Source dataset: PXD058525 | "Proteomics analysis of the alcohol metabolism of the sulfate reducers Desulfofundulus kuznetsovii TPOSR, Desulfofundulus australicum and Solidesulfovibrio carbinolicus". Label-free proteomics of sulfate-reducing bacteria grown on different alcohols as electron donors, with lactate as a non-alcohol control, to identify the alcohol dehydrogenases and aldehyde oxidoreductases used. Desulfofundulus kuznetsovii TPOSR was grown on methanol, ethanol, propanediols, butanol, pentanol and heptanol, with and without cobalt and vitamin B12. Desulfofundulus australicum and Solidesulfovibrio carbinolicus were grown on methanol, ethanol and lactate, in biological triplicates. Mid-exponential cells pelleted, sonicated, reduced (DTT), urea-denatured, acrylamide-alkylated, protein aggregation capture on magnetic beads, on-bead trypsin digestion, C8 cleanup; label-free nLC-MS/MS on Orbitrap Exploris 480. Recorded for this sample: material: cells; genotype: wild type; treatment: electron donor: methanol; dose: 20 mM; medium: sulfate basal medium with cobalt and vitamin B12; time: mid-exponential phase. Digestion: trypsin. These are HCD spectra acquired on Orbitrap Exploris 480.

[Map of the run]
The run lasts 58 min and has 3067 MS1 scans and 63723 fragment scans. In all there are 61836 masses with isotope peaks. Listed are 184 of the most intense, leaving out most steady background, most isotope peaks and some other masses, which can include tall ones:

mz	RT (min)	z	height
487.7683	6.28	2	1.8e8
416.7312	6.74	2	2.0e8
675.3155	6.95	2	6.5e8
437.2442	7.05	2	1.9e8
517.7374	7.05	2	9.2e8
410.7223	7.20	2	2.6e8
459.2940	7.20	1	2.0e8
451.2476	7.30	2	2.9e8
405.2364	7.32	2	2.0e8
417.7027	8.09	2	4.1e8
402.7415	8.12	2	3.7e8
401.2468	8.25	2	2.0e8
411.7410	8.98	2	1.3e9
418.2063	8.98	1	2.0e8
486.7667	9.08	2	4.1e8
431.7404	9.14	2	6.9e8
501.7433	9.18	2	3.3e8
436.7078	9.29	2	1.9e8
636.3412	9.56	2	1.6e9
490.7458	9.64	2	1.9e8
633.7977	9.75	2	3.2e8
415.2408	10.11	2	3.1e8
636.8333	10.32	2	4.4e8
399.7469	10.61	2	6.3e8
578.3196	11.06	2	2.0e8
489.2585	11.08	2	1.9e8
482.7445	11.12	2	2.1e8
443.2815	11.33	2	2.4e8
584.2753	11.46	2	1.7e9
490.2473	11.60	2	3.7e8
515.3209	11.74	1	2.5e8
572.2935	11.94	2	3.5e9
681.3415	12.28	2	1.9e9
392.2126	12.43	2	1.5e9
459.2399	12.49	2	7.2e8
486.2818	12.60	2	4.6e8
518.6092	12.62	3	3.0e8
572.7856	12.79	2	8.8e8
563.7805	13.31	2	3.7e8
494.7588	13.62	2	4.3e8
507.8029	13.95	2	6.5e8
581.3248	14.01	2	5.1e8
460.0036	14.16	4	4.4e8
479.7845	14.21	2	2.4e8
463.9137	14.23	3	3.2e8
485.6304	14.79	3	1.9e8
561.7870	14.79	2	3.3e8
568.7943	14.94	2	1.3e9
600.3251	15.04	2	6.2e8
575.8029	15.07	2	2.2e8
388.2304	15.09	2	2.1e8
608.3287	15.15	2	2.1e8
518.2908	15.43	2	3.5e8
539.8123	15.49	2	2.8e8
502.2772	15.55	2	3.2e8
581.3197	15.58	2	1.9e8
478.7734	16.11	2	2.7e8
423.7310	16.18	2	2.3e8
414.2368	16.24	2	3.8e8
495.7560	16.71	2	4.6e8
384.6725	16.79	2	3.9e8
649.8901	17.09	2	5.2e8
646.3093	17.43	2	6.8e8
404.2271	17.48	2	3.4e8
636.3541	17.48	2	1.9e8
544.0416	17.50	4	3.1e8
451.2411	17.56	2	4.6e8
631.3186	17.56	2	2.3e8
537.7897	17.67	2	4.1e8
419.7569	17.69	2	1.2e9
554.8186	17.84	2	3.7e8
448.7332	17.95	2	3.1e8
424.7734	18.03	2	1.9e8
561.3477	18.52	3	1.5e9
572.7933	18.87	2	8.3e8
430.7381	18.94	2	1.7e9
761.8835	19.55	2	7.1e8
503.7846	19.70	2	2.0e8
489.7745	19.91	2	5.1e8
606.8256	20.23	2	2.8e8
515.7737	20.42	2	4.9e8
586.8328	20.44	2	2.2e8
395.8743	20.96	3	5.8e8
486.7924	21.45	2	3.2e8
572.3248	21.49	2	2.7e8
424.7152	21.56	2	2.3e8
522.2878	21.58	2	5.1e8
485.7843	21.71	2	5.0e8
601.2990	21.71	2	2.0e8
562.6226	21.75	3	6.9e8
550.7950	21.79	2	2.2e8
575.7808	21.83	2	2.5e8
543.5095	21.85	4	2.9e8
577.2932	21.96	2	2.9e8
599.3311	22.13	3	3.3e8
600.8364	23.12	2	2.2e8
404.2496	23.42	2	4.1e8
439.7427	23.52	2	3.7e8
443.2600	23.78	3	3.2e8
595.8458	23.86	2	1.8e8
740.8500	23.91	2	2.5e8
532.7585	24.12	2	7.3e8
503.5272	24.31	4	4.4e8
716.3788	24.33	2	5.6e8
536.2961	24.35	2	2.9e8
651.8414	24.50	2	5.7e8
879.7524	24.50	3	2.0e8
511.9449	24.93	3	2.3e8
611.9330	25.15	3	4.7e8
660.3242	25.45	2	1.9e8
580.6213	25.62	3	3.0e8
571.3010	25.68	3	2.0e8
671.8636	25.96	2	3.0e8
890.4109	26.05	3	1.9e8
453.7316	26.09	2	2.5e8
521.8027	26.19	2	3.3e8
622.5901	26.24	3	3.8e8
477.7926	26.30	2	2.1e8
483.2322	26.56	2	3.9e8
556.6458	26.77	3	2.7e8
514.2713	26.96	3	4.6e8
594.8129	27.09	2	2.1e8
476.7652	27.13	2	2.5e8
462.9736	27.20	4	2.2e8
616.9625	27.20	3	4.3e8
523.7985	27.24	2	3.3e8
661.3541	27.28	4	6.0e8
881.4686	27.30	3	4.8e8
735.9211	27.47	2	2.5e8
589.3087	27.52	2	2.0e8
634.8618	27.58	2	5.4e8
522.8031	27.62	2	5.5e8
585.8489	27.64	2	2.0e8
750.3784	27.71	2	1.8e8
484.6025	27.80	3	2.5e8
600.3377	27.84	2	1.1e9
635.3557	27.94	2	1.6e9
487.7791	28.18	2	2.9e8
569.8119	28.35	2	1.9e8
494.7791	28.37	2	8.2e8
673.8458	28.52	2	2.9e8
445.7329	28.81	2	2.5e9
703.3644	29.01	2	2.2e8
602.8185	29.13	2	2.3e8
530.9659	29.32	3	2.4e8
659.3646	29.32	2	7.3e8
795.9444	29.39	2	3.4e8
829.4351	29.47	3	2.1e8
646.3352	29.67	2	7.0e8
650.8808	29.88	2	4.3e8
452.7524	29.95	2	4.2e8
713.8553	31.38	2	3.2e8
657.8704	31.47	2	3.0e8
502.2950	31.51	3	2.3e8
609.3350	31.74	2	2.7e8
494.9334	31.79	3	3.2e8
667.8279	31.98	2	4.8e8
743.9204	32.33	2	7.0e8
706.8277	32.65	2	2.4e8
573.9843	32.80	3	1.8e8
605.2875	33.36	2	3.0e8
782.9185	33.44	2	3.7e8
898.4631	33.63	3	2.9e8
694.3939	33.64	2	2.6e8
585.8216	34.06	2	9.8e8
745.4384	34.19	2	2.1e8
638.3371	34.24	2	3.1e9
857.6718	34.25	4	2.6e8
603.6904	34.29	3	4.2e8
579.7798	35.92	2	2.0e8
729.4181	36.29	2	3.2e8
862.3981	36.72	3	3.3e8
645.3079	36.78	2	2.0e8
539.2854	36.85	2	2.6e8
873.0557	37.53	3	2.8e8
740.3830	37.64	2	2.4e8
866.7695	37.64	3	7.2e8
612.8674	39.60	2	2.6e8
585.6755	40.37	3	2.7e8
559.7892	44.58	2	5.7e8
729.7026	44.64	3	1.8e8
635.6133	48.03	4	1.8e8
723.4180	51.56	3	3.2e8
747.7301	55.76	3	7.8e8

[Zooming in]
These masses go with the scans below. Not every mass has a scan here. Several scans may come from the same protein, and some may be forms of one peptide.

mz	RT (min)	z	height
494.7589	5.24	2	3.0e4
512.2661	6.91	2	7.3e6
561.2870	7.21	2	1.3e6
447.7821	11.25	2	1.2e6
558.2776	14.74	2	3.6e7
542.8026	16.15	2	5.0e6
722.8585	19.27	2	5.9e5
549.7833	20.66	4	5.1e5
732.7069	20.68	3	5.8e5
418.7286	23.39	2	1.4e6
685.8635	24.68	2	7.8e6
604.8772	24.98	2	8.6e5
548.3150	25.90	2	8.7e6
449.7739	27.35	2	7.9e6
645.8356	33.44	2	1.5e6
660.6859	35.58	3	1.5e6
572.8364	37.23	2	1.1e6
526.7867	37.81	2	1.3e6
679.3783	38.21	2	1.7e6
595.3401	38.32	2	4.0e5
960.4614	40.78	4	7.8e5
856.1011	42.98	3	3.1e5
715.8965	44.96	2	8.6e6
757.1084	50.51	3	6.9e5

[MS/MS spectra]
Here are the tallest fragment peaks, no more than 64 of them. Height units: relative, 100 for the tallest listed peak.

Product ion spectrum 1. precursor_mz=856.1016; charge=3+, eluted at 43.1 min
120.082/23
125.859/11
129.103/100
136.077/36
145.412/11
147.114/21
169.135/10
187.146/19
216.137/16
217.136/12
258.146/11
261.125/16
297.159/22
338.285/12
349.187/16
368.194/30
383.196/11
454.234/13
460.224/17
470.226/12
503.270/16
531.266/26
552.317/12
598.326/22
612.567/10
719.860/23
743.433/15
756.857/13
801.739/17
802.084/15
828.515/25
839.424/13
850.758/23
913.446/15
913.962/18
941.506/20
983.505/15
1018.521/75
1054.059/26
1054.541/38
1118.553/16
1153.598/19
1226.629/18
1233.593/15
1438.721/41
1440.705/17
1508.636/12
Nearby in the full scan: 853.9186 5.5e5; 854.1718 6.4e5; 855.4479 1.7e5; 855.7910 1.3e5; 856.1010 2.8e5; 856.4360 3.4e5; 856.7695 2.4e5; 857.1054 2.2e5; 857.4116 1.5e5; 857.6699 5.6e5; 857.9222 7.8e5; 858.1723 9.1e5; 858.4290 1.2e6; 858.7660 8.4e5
Ranking:
#1 YPAQAPLGDSKPDGDIIYELFEK | very likely, 90%
Annotated peaks: imm F 120.082 | y1-H2O 129.103 | imm Y 136.077 | y1 147.114 | y2-H2O 258.146 | b2 261.125 | internal PAQ 297.159 | internal PAQA 368.194 | internal PLGD 383.196 | b4 460.224 | internal PLGDS 470.226 | b5 531.266 | internal PLGDSK 598.326 | y12++ 719.860 | b15++ 756.857 | b9 913.446 | y7 941.506 | y18++ 1018.521 | y19++ 1054.059 | y21++ 1153.598 | y10 1226.629 | y12 1438.721

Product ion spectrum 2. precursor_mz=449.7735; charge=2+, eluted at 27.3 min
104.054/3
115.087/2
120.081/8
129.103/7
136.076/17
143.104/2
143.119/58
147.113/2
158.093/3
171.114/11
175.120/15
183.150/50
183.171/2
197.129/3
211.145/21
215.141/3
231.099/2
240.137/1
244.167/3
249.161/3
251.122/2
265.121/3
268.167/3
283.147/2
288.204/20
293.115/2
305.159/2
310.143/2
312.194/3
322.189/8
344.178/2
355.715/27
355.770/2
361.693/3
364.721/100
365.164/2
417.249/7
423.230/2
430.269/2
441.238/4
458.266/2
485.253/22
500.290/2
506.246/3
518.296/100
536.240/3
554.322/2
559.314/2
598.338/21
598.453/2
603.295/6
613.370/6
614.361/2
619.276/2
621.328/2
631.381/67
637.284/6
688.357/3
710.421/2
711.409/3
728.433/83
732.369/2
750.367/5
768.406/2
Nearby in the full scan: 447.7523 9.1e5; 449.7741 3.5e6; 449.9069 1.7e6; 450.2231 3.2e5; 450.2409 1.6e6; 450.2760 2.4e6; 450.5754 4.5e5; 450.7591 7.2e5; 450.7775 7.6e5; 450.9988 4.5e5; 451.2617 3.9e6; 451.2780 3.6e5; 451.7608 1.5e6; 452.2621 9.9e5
Ranking:
#1 GLPLTELR | near certain, 99%
Annotated peaks: a2 143.119 | y1-NH3 158.093 | b2 171.114 | y1 175.120 | internal LP-CO 183.150 | internal LT-H2O 197.129 | internal LP 211.145 | internal LT 215.141 | internal TE 231.099 | b3 268.167 | y2 288.204 | internal PLT 312.194 | y6-H2O++ 355.715 | y6++ 364.721 | y3 417.249 | internal PLTE 441.238 | y4-H2O 500.290 | y4 518.296 | internal PLTEL 554.322 | y5-H2O 613.370 | y5 631.381 | y6-H2O 710.421 | y6-NH3 711.409 | y6 728.433

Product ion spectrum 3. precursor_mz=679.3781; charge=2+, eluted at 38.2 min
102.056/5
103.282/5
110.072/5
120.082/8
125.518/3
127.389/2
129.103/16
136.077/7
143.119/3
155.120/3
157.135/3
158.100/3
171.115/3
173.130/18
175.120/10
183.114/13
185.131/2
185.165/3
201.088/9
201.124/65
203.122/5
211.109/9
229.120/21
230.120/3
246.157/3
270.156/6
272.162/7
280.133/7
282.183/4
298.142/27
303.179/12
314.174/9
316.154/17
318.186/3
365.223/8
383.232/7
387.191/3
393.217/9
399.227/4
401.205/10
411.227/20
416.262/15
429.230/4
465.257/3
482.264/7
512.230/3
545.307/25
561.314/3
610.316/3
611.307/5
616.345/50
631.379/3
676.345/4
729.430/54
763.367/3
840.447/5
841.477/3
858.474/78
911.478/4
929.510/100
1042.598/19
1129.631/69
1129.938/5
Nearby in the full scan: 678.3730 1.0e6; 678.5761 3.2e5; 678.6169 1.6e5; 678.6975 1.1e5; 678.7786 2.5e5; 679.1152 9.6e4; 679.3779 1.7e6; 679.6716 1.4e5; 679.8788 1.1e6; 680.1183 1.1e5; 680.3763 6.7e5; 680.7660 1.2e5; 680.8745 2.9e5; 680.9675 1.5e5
Ranking:
#1 EVSLAELAELGAR | near certain, 99%
Annotated peaks: a1 102.056 | internal LG-CO 143.119 | internal LA-CO 157.135 | internal LG 171.115 | y1 175.120 | internal LA 185.131 | internal AE 201.088 | a2 201.124 | b2-H2O 211.109 | b2 229.120 | y2 246.157 | internal SLA 272.162 | b3-H2O 298.142 | y3 303.179 | internal LAE 314.174 | b3 316.154 | y7++ 365.223 | internal SLAE 401.205 | b4-H2O 411.227 | y4 416.262 | y9++ 465.257 | b5-H2O 482.264 | y5 545.307 | b6-H2O 611.307 | y6 616.345 | y7 729.430 | y8 858.474 | y9 929.510 | y10 1042.598 | y11 1129.631

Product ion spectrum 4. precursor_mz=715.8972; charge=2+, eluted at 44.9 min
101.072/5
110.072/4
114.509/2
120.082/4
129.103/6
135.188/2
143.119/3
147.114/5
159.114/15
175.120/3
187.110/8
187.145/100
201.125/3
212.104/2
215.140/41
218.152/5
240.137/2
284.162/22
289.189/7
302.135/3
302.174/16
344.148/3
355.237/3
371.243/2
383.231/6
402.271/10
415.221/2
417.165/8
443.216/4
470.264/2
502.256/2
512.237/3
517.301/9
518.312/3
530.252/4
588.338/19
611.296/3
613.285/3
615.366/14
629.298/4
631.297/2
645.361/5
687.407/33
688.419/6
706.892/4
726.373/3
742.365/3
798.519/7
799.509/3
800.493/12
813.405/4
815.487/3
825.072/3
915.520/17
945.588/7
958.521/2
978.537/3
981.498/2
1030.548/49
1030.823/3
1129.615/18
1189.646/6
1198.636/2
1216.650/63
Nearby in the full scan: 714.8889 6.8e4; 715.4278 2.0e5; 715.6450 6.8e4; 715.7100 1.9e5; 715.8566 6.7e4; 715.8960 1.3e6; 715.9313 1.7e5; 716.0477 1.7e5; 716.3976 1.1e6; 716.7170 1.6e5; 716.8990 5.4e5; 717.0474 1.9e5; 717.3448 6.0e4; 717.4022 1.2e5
Ranking:
#1 TLSVDDIVADLAAK | near certain, 99%
Annotated peaks: y1-H2O 129.103 | y1 147.114 | internal SV-CO 159.114 | internal SV 187.110 | a2 187.145 | y2-NH3 201.125 | b2 215.140 | y2 218.152 | b3-H2O 284.162 | y3 289.189 | internal SVD 302.135 | b3 302.174 | internal DDI 344.148 | b4-H2O 383.231 | y4 402.271 | internal LSVD 415.221 | internal SVDD 417.165 | internal VDDI 443.216 | y5 517.301 | y6 588.338 | b6-H2O 613.285 | b6 631.297 | y7 687.407 | precursor-H2O++ 706.892 | b7-H2O 726.373 | y8 800.493 | y9 915.520 | y10 1030.548 | y11 1129.615 | y12-H2O 1198.636 | y12 1216.650

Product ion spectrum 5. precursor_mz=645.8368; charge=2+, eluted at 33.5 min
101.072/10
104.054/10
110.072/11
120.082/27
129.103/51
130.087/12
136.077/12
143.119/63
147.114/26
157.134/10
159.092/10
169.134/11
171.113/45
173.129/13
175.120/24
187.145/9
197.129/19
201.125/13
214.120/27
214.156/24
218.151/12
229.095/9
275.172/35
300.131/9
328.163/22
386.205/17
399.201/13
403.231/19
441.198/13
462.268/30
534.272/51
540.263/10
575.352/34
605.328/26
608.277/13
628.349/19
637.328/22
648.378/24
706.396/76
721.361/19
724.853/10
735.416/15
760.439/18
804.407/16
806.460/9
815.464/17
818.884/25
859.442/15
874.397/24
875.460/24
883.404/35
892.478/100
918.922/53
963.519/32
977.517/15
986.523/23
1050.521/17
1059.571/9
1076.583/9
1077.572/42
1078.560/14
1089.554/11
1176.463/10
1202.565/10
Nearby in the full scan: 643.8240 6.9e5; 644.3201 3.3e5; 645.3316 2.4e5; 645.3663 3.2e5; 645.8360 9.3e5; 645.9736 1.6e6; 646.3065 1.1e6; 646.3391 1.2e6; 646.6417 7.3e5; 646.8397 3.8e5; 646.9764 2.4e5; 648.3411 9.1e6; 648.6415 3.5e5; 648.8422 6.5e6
Ranking:
#1 VNNAWMISLSR | near certain, 99%
Annotated peaks: imm M 104.054 | imm W 159.092 | y1 175.120 | b2 214.120 | internal NNA 300.131 | b3 328.163 | b4 399.201 | y4 462.268 | y5 575.352 | precursor-NH3++ 637.328 | y6 706.396 | y7-NH3 875.460 | y7 892.478 | y8 963.519

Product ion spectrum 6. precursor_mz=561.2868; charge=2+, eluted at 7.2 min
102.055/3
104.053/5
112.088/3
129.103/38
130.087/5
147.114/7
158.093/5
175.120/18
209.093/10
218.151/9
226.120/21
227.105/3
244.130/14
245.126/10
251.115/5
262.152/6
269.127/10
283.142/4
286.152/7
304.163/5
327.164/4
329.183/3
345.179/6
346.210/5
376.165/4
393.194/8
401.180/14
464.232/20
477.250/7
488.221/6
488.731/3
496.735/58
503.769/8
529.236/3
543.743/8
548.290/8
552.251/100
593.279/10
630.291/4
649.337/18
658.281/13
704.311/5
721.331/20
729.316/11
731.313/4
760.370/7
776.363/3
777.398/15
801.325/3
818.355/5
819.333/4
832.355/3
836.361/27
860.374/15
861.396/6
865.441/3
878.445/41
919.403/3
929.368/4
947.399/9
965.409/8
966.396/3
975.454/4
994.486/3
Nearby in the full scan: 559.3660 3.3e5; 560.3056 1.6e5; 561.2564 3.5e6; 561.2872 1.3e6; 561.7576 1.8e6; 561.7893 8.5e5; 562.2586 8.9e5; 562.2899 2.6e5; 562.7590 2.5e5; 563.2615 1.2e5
Ranking:
#1 DKTQTAMQAK | near certain, 99%
Annotated peaks: imm M 104.053 | y1-H2O 129.103 | y1-NH3 130.087 | y1 147.114 | y2 218.151 | b2-H2O 226.120 | b2-NH3 227.105 | b2 244.130 | b3-H2O 327.164 | y3-NH3 329.183 | b3 345.179 | y3 346.210 | y4 477.250 | y9++ 503.769 | y5 548.290 | y6 649.337 | y7-NH3 760.370 | b7 776.363 | y7 777.398 | y8 878.445 | b9 975.454
Probable second peptide in the scan: ERDQEAMSR (2+), giving y1 175.120 | y2 262.152 | b2 286.152 | y3 393.194 | b3 401.180 | y4 464.232 | b4 529.236 | b5 658.281 | y6 721.331 | b6 729.316 | y7 836.361

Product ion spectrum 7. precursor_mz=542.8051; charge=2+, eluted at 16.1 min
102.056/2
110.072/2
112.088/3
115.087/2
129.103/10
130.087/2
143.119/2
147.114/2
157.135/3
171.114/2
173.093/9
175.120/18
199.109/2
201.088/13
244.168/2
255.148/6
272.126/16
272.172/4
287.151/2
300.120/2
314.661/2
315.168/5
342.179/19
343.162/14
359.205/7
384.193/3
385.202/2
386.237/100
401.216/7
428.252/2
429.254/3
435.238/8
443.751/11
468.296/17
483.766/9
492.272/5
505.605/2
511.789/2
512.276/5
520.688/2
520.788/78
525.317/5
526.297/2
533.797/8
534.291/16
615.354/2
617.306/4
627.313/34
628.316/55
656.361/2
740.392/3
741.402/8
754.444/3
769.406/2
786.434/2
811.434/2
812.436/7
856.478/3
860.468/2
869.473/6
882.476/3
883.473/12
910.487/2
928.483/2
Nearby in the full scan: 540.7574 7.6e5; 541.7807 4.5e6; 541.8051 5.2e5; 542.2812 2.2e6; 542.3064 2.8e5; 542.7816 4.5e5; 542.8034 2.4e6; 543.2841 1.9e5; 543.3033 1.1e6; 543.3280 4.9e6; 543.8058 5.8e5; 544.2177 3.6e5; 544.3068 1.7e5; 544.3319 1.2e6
Ranking:
#1 TPDFRPVPR | near certain, 98%
Annotated peaks: imm R-NH3 112.088 | a2 171.114 | y1 175.120 | b2 199.109 | y2-NH3 255.148 | y2 272.172 | y6++ 386.237 | y7-NH3++ 435.238 | y7++ 443.751 | y4 468.296 | y8-NH3++ 483.766 | precursor-H2O++ 533.797 | precursor-NH3++ 534.291 | b5 617.306 | y6-NH3 754.444 | y7-NH3 869.473 | b8 910.487
Probable second peptide in the scan: AEAAIPEPER (2+), giving b2 201.088 | b3 272.126 | b4 343.162 | y3 401.216 | y5 627.313 | y7 811.434 | y8 882.476

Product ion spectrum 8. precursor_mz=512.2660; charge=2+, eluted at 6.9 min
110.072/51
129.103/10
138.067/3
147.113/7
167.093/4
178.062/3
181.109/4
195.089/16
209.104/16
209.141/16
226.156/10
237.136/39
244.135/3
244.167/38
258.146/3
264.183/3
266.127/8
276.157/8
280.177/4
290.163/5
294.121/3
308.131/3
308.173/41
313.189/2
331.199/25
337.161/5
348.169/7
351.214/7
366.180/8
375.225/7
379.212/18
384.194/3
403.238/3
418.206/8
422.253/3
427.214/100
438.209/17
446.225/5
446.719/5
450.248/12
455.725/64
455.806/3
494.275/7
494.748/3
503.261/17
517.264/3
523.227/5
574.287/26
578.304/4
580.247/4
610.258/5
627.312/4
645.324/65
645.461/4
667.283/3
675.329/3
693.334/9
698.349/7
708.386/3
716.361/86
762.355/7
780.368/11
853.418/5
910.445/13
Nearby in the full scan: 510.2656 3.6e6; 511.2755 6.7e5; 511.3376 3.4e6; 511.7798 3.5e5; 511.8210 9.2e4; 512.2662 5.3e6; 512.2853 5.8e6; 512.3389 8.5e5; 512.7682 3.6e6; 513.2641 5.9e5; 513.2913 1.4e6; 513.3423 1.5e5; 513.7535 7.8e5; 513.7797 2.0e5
Ranking:
#1 IGHAAGADSPK | near certain, 99%
Annotated peaks: imm H 110.072 | y1-H2O 129.103 | y1 147.113 | internal GH-CO 167.093 | internal HA-CO 181.109 | internal GH 195.089 | internal HA 209.104 | y2-H2O 226.156 | y2 244.167 | internal GHA 266.127 | a3 280.177 | b3-H2O 290.163 | b3 308.173 | y3-H2O 313.189 | y3 331.199 | internal GHAA 337.161 | a4 351.214 | b4 379.212 | y9-H2O++ 418.206 | a5 422.253 | y9++ 427.214 | y4 446.225 | y10-H2O++ 446.719 | b5 450.248 | y10++ 455.725 | precursor-H2O++ 503.261 | y5 517.264 | y6 574.287 | b7 578.304 | y7-H2O 627.312 | y7 645.324 | b8-H2O 675.329 | b8 693.334 | y8-H2O 698.349 | y8 716.361 | b9-H2O 762.355 | b9 780.368 | y9 853.418 | y10 910.445

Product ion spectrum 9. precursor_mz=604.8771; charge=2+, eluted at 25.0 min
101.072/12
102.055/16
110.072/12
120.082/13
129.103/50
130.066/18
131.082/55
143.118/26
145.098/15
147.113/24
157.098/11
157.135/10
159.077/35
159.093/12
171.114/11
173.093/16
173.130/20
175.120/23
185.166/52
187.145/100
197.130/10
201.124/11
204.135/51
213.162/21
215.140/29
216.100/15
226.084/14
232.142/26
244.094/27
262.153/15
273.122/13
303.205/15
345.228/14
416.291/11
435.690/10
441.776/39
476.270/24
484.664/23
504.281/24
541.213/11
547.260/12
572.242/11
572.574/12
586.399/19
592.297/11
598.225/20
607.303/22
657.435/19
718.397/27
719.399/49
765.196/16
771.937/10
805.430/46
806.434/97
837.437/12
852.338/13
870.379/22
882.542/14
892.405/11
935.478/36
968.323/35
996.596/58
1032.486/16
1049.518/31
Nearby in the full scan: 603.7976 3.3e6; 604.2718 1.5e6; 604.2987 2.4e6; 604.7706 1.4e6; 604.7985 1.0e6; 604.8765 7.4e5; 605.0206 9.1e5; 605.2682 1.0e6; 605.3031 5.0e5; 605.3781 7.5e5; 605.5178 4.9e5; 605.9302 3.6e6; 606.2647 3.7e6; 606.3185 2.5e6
Ranking:
#1 VLGGPQAGIIVGK | near certain, 99%
Annotated peaks: imm Q 101.072 | y1-H2O 129.103 | y1 147.113 | a2 185.166 | y2 204.135 | b2 213.162 | y3 303.205 | y4 416.291 | y9++ 441.776 | y6 586.399 | y7 657.435 | y9 882.542 | y11 996.596
Probable second peptide in the scan: SANESLEMLGR (2+), giving b2 159.077 | y1 175.120 | y2 232.142 | b3 273.122 | y3 345.228 | y4 476.270 | y6 718.397 | y7 805.430

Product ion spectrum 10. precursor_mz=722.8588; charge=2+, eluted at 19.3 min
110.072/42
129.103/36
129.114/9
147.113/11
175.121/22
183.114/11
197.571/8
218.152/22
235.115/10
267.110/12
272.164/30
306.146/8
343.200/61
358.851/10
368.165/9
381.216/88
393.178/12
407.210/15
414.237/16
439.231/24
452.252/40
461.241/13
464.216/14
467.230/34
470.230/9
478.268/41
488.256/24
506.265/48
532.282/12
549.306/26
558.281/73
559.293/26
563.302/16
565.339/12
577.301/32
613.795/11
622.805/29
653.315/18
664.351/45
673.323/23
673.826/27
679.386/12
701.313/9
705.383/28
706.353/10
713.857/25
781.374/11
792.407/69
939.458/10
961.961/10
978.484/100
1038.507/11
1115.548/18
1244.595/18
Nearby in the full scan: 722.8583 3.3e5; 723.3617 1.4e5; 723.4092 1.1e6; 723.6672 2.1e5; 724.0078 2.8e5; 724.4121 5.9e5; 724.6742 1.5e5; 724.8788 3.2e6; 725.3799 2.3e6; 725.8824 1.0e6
Ranking:
#1 VTEHWQTGVMTR | near certain, 99%
Annotated peaks: imm H 110.072 | imm R 129.114 | y1 175.121 | b2-H2O 183.114 | internal EH 267.110 | y3 407.210 | a4 439.231 | b4 467.230 | b8++ 470.230 | y9++ 558.281 | y5 563.302 | y10-H2O++ 613.795 | y10++ 622.805 | b5 653.315 | y6 664.351 | y11++ 673.323 | y11++ isotope 673.826 | precursor-H2O++ 713.857 | b6 781.374 | y7 792.407 | b8 939.458 | y8 978.484 | b9 1038.507 | y9 1115.548 | y10 1244.595

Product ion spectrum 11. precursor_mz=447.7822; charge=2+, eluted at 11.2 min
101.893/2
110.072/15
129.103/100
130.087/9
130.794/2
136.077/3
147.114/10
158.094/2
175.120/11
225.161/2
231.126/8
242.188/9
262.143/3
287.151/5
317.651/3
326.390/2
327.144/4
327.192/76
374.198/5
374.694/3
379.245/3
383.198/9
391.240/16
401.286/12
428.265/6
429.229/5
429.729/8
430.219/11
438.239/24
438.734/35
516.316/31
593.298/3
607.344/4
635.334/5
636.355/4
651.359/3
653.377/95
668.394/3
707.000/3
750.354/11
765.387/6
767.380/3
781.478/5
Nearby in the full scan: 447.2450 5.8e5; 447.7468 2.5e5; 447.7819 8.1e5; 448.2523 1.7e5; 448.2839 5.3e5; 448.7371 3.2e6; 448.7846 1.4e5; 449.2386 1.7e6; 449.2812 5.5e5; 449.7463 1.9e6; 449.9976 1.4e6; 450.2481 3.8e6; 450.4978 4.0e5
Ranking:
#1 KIHDILR | very likely, 90%
Annotated peaks: imm H 110.072 | y1-NH3 158.094 | y1 175.120 | b2-NH3 225.161 | b2 242.188 | y5++ 327.192 | b3 379.245 | y3 401.286 | y4 516.316 | y5-NH3 636.355 | y5 653.377

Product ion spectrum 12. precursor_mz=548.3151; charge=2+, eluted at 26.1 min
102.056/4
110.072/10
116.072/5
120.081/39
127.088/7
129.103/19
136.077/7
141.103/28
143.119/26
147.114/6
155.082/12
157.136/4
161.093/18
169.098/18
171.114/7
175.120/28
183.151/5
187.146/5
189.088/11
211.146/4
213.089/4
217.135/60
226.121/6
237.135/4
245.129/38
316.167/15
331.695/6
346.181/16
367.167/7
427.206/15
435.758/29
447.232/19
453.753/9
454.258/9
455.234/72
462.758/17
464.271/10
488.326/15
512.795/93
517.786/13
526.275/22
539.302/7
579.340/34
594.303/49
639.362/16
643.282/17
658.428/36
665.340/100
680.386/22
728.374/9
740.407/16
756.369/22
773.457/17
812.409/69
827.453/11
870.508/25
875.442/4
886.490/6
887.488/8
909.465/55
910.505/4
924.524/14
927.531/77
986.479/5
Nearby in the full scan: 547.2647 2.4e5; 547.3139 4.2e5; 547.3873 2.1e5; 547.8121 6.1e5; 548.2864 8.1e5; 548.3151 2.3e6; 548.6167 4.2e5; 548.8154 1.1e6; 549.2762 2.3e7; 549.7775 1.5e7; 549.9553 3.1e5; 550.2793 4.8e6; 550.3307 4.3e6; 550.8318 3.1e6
Ranking:
#1 APGPDGLTVLR | near certain, 99%
Annotated peaks: a2 141.103 | b2 169.098 | y1 175.120 | b3 226.121 | y8++ 435.758 | y9++ 464.271 | y4 488.326 | y10++ 512.795 | y6 658.428 | y7 773.457 | y8 870.508 | y9-NH3 910.505 | y9 927.531
Probable second peptide in the scan: TSPFAFTGNR (2+), giving b2 189.088 | y4 447.232 | y5 594.303 | y6 665.340 | y7 812.409 | y8 909.465

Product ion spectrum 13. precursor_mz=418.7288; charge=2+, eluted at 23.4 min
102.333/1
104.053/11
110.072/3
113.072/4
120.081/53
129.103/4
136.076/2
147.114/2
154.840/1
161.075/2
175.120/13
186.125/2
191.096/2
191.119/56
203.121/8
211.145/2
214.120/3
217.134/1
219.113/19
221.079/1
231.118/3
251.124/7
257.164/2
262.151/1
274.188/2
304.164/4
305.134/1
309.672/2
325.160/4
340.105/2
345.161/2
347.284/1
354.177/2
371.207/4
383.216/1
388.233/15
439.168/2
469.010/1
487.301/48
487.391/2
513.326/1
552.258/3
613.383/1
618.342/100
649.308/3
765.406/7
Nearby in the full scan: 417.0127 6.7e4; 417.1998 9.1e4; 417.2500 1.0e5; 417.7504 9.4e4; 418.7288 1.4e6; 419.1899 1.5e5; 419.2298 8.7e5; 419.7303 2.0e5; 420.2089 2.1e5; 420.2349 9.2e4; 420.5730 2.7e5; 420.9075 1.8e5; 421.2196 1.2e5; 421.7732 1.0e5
Ranking:
#1 AFMVNVR | near certain, 99%
Annotated peaks: imm M 104.053 | imm F 120.081 | y1 175.120 | internal VN-CO 186.125 | a2 191.119 | internal MV-CO 203.121 | internal VN 214.120 | b2 219.113 | internal MV 231.118 | y2-NH3 257.164 | y2 274.188 | y5++ 309.672 | internal MVN 345.161 | y3-NH3 371.207 | y3 388.233 | y4 487.301 | y5 618.342 | y6 765.406

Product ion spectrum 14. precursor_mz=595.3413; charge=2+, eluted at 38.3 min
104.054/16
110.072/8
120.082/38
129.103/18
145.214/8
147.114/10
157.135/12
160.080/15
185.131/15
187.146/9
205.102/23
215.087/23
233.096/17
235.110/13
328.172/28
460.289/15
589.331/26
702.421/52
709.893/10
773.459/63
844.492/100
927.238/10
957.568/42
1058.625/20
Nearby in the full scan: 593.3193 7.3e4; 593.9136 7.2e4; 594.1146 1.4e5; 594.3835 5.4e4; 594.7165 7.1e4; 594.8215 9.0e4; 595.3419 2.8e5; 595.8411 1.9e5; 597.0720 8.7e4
Ranking:
#1 MTLAALEATLR | near certain, 99%
Annotated peaks: imm M 104.054 | internal LA-CO 157.135 | internal LA 185.131 | a2 205.102 | b2-H2O 215.087 | b2 233.096 | b3-H2O 328.172 | y4 460.289 | y5 589.331 | y6 702.421 | y7 773.459 | y8 844.492 | y9 957.568 | y10 1058.625

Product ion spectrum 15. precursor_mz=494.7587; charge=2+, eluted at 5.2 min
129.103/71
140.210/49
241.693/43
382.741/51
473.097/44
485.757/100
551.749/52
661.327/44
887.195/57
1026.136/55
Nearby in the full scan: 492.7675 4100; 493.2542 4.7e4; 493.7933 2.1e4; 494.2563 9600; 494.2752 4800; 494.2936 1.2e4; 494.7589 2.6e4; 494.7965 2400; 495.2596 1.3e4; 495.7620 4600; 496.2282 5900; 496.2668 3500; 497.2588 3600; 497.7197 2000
Ranking:
#1 KQAEDELR | toss-up, 45%
#2 anything else | toss-up, 55%
Annotated peaks: precursor-H2O++ 485.757 | y5 661.327

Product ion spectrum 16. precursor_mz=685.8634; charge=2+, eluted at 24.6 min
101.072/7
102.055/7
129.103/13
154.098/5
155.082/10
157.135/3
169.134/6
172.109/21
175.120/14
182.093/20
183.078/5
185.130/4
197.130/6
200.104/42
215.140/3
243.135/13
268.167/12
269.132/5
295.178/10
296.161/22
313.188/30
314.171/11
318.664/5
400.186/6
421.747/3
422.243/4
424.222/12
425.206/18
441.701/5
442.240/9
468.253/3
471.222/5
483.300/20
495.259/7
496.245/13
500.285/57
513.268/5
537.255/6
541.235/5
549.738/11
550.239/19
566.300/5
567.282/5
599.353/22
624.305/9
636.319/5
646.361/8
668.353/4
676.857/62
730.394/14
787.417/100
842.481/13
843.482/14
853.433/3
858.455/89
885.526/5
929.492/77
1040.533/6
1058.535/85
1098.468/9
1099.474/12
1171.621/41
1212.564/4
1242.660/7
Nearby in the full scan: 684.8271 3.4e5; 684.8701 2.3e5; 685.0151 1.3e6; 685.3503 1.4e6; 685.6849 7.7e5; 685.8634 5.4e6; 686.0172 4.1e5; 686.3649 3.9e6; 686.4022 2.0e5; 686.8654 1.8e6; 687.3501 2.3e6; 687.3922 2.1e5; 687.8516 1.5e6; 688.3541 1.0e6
Ranking:
#1 QAIEAAGMVPVER | near certain, 99%
Annotated peaks: a1 101.072 | imm E 102.055 | internal AI-CO 157.135 | internal VP-CO 169.134 | a2 172.109 | y1 175.120 | b2-H2O 182.093 | b2-NH3 183.078 | internal AI 185.130 | internal VP 197.130 | b2 200.104 | internal IE-CO 215.140 | internal IE 243.135 | b3-H2O 295.178 | b3-NH3 296.161 | b3 313.188 | internal AIE 314.171 | b4-H2O 424.222 | b4-NH3 425.206 | b5-H2O 495.259 | b5-NH3 496.245 | y4 500.285 | b5 513.268 | b6-H2O 566.300 | b6-NH3 567.282 | y5 599.353 | b7-NH3 624.305 | precursor-H2O++ 676.857 | y6 730.394 | y7 787.417 | b9-H2O 853.433 | y8 858.455 | y9 929.492 | y10-H2O 1040.533 | y10 1058.535 | y11 1171.621 | y12 1242.660
Probable second peptide in the scan: RQHDVMDTDLPVYPPAAK (3+), giving b4 537.255 | y6 646.361 | y8 842.481 | b9 1098.468

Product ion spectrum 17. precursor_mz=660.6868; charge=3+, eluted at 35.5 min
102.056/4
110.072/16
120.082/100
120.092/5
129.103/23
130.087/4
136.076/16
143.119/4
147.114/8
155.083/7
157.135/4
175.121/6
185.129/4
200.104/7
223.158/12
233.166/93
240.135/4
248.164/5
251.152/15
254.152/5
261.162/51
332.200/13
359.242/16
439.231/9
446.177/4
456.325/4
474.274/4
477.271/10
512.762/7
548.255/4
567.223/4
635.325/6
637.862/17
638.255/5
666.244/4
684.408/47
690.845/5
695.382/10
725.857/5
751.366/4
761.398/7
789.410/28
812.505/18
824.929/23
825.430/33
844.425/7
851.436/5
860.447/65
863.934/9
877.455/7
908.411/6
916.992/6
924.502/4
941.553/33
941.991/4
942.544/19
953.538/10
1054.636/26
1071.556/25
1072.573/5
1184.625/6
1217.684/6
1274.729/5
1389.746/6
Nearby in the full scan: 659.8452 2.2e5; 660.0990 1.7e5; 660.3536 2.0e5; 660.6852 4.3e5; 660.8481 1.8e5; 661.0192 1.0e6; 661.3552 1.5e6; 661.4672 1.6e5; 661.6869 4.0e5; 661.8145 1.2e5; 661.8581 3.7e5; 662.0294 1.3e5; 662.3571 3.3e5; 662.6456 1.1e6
Ranking:
#1 FLAAGMDGYIEKPLDLAR | near certain, 99%
Annotated peaks: imm E 102.056 | imm F 120.082 | imm Y 136.076 | internal LA-CO 157.135 | y1 175.121 | internal LA 185.129 | internal AAG 200.104 | a2 233.166 | b2 261.162 | b3 332.200 | y3 359.242 | y4 474.274 | y11++ 637.862 | y6 684.408 | y12++ 695.382 | y14++ 789.410 | y7 812.505 | y15++ 824.929 | y15++ isotope 825.430 | y16-H2O++ 851.436 | y16++ 860.447 | b9-H2O 908.411 | y17++ 916.992 | y8 941.553 | y9 1054.636 | y10 1217.684 | y11 1274.729 | y12 1389.746

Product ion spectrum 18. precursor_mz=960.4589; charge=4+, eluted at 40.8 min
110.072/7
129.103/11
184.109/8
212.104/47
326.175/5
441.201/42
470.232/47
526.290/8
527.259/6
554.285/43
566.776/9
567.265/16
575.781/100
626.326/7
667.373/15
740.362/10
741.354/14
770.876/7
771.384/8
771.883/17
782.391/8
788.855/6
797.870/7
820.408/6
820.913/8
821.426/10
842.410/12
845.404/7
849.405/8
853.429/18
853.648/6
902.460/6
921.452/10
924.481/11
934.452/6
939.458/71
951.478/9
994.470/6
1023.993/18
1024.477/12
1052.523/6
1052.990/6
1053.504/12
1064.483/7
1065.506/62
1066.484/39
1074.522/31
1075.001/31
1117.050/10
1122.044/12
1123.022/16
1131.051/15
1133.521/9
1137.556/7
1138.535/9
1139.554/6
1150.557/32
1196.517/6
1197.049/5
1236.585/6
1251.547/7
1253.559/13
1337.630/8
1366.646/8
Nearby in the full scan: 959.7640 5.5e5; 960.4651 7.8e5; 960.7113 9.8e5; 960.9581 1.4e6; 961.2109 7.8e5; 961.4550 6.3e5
Ranking: no peptide assigned

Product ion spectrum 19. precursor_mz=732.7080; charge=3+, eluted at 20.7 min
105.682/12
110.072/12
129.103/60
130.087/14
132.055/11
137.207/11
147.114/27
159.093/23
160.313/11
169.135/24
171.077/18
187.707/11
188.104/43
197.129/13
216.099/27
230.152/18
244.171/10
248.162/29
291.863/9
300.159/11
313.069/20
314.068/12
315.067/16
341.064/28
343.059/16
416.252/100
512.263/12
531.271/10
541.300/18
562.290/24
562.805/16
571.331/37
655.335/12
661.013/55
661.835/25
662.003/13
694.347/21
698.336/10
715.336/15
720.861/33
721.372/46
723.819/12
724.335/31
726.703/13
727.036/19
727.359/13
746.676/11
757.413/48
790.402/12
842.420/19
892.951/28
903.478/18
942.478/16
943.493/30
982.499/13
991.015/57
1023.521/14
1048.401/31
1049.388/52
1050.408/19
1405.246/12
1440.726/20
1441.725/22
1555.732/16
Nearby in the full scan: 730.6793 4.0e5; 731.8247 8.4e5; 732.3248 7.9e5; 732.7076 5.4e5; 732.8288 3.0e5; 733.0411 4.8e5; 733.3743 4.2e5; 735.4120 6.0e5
Ranking:
#1 NTPVTKDPQSANWWGNRPK | near certain, 99%
Annotated peaks: y1-H2O 129.103 | y1-NH3 130.087 | y1 147.114 | imm W 159.093 | a2 188.104 | b2 216.099 | internal PVTKD 541.300 | y5 571.331 | y17+++ 661.013 | y12++ 720.861 | precursor-H2O+++ 726.703 | precursor-NH3+++ 727.036 | y6 757.413 | y14++ 842.420 | y15++ 892.951 | y16++ 942.478 | y7 943.493 | y17-NH3++ 982.499 | y17++ 991.015 | y12 1440.726 | y12 isotope 1441.725 | y13 1555.732

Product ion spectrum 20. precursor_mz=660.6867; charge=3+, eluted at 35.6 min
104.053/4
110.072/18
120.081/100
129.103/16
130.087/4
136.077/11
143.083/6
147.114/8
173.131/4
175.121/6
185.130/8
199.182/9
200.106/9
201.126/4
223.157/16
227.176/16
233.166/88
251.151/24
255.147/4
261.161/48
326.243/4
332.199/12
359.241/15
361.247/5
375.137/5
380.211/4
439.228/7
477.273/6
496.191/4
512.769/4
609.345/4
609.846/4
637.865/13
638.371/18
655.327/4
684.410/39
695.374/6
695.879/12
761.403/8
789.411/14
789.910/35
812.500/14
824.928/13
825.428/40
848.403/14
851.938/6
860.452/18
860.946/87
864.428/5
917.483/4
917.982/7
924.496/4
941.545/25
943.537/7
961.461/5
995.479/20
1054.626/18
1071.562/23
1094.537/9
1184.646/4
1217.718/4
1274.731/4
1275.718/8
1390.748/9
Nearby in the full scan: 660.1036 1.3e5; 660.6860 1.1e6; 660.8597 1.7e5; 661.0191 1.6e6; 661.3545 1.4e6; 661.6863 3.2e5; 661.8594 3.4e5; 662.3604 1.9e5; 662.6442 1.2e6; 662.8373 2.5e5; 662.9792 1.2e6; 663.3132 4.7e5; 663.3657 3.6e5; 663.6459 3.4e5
Same precursor as scan 17 and at about the same time. Recurring here: scan 17's y8, y9, y11, y11++, y12++, y14++, y15++ and y16++.
Ranking:
#1 FLAAGMDGYIEKPLDLAR | near certain, 99%
Annotated peaks: imm M 104.053 | imm F 120.081 | imm Y 136.077 | internal AA 143.083 | y1 175.121 | internal LA 185.130 | internal AAG 200.106 | a2 233.166 | b2 261.161 | b3 332.199 | y3 359.241 | internal AGMD 375.137 | y10++ 609.345 | y10++ isotope 609.846 | y11++ 637.865 | y11++ isotope 638.371 | y6 684.410 | y12++ 695.374 | y14++ 789.411 | y7 812.500 | y15++ 824.928 | y16-NH3++ 851.938 | y16++ 860.452 | y8 941.545 | y9 1054.626 | y10 1217.718 | y11 1274.731
Probable second peptide in the scan: LLVFGGWQSASR (2+), giving b2 227.176 | b3 326.243 | y8 848.403 | y9 995.479 | y10 1094.537

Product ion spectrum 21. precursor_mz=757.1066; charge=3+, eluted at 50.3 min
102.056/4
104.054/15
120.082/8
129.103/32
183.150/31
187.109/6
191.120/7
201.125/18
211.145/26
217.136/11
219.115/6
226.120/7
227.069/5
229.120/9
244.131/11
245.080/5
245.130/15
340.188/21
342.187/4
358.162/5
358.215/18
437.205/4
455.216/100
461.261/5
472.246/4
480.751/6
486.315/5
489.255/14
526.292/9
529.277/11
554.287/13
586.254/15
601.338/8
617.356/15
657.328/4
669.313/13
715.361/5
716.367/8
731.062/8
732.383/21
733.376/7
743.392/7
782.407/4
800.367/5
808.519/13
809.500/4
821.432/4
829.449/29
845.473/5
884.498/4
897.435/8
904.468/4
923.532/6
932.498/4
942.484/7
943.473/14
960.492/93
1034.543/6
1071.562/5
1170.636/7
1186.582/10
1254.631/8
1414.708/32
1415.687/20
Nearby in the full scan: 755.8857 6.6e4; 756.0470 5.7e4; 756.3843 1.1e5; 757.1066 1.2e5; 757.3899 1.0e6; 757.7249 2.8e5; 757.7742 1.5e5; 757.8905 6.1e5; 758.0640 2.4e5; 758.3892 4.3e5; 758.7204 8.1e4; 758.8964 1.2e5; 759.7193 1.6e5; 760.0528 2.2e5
Ranking:
#1 LLPPVDAALGSLAQDPALAALPR | toss-up, 60%
#2 anything else | toss-up, 40%
Annotated peaks: y10++ 526.292 | b6-H2O 617.356 | y8 808.519 | y9 923.532 | y10-NH3 1034.543

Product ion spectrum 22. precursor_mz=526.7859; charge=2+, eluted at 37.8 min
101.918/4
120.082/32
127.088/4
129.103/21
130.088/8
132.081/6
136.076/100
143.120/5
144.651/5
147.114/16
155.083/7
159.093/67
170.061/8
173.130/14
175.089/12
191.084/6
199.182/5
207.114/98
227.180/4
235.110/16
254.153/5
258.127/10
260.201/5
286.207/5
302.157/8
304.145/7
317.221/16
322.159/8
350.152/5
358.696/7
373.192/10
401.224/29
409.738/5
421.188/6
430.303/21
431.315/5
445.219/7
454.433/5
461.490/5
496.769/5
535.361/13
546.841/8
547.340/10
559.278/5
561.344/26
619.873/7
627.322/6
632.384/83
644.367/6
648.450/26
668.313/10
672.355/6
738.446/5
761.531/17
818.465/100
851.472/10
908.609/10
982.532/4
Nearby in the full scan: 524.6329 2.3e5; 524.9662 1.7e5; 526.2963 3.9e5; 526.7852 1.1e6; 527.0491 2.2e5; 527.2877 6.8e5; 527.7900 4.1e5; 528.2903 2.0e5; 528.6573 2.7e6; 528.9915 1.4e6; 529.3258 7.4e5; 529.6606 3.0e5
Ranking:
#1 AYWAMLGIK | near certain, 99%
Annotated peaks: y1-H2O 129.103 | y1-NH3 130.088 | imm Y 136.076 | y1 147.114 | imm W 159.093 | a2 207.114 | b2 235.110 | internal WA 258.127 | y2 260.201 | internal MLG 302.157 | y3 317.221 | internal YW-CO 322.159 | internal YW 350.152 | internal AMLG 373.192 | y7-NH3++ 401.224 | y7++ 409.738 | b3 421.188 | y4 430.303 | y5 561.344 | y6 632.384 | y7 818.465

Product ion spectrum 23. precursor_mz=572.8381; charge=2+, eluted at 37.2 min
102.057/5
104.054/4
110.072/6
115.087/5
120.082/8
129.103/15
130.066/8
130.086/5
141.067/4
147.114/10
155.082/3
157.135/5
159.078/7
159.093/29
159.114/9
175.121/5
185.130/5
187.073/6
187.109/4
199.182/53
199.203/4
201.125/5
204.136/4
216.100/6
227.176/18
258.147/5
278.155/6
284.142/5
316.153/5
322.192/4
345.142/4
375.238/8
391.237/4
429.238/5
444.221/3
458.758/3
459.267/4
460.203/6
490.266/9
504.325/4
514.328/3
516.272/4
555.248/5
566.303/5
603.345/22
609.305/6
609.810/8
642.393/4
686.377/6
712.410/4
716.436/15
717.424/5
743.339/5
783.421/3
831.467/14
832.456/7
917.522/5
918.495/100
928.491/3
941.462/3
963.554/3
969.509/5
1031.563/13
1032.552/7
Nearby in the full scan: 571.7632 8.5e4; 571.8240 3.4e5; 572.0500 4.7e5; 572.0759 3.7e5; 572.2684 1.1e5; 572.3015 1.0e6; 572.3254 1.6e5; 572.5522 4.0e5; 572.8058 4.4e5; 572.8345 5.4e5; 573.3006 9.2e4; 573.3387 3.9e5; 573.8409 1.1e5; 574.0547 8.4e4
Ranking:
#1 LLSDILDISR | toss-up, 50%
#2 LLSDILDLSR | toss-up, 50%
Leucine and isoleucine cannot be told apart here.
Annotated peaks, taking the likeliest candidate: y1 175.121 | a2 199.182 | internal LS 201.125 | b2 227.176 | internal LSD 316.153 | y3 375.238 | b4 429.238 | y4 490.266 | y5 603.345 | y6 716.436 | y7 831.467 | y8 918.495

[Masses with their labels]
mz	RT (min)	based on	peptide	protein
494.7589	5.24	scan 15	KQAEDELR (only a guess)	histidine kinase (A0A4P6I5F6), if the peptide is right
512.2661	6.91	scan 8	IGHAAGADSPK	mqnE
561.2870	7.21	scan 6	DKTQTAMQAK	fdnG
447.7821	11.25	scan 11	KIHDILR	histidine kinase (A0A4P6I5F6)
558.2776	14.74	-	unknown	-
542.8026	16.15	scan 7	TPDFRPVPR	mqnE
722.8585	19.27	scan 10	VTEHWQTGVMTR	fdnG
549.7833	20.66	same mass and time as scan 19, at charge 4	NTPVTKDPQSANWWGNRPK	fdnG
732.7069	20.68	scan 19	NTPVTKDPQSANWWGNRPK	fdnG
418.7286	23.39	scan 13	AFMVNVR	fdnG
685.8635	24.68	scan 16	QAIEAAGMVPVER	mqnE
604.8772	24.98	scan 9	VLGGPQAGIIVGK	selA
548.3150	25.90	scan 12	APGPDGLTVLR	mqnE
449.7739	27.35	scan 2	GLPLTELR	mqnE
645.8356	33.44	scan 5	VNNAWMISLSR	histidine kinase (A0A4P6I5F6)
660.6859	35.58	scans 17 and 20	FLAAGMDGYIEKPLDLAR	histidine kinase (A0A4P6I5F6)
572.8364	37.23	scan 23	LLSDILDISR (I or L uncertain)	histidine kinase (A0A4P6I5F6)
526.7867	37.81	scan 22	AYWAMLGIK	mqnE
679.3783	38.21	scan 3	EVSLAELAELGAR	selA
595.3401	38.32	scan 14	MTLAALEATLR	selA
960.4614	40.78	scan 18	unknown	-
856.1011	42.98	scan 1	YPAQAPLGDSKPDGDIIYELFEK	fdnG
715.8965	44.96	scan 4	TLSVDDIVADLAAK	mqnE
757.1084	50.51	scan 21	LLPPVDAALGSLAQDPALAALPR (uncertain)	selA, if the peptide is right

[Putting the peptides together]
- Scans 1, 6, 10, 13 and 19: 5 peptides of Formate dehydrogenase-N subunit alpha (fdnG, A0A4P6HN14, Solidesulfovibrio carbinolicus). These scans cover residues 272-290, 419-441, 537-546, 684-695 and 796-802 of its 804 residues.
- Scans 2, 4, 7, 8, 12, 16 and 22: 7 peptides of Aminodeoxyfutalosine synthase (mqnE, A0A4V0YR60, Solidesulfovibrio carbinolicus). These scans cover residues 92-105, 267-277, 294-302 and 324-364 of its 364 residues.
- Scans 3, 9 and 14: 3 peptides of L-seryl-tRNA(Sec) selenium transferase (selA, A0A4P6HIS5, Solidesulfovibrio carbinolicus). These scans cover residues 237-249, 295-307 and 328-338 of its 470 residues. Scan 21 may belong here too.
- Scans 5, 11, 17, 20 and 23: 4 peptides of histidine kinase (C3Y92_19530, A0A4P6I5F6, Solidesulfovibrio carbinolicus). These scans cover residues 83-89, 151-161, 499-508 and 805-822 of its 837 residues. Scan 15 may belong here too.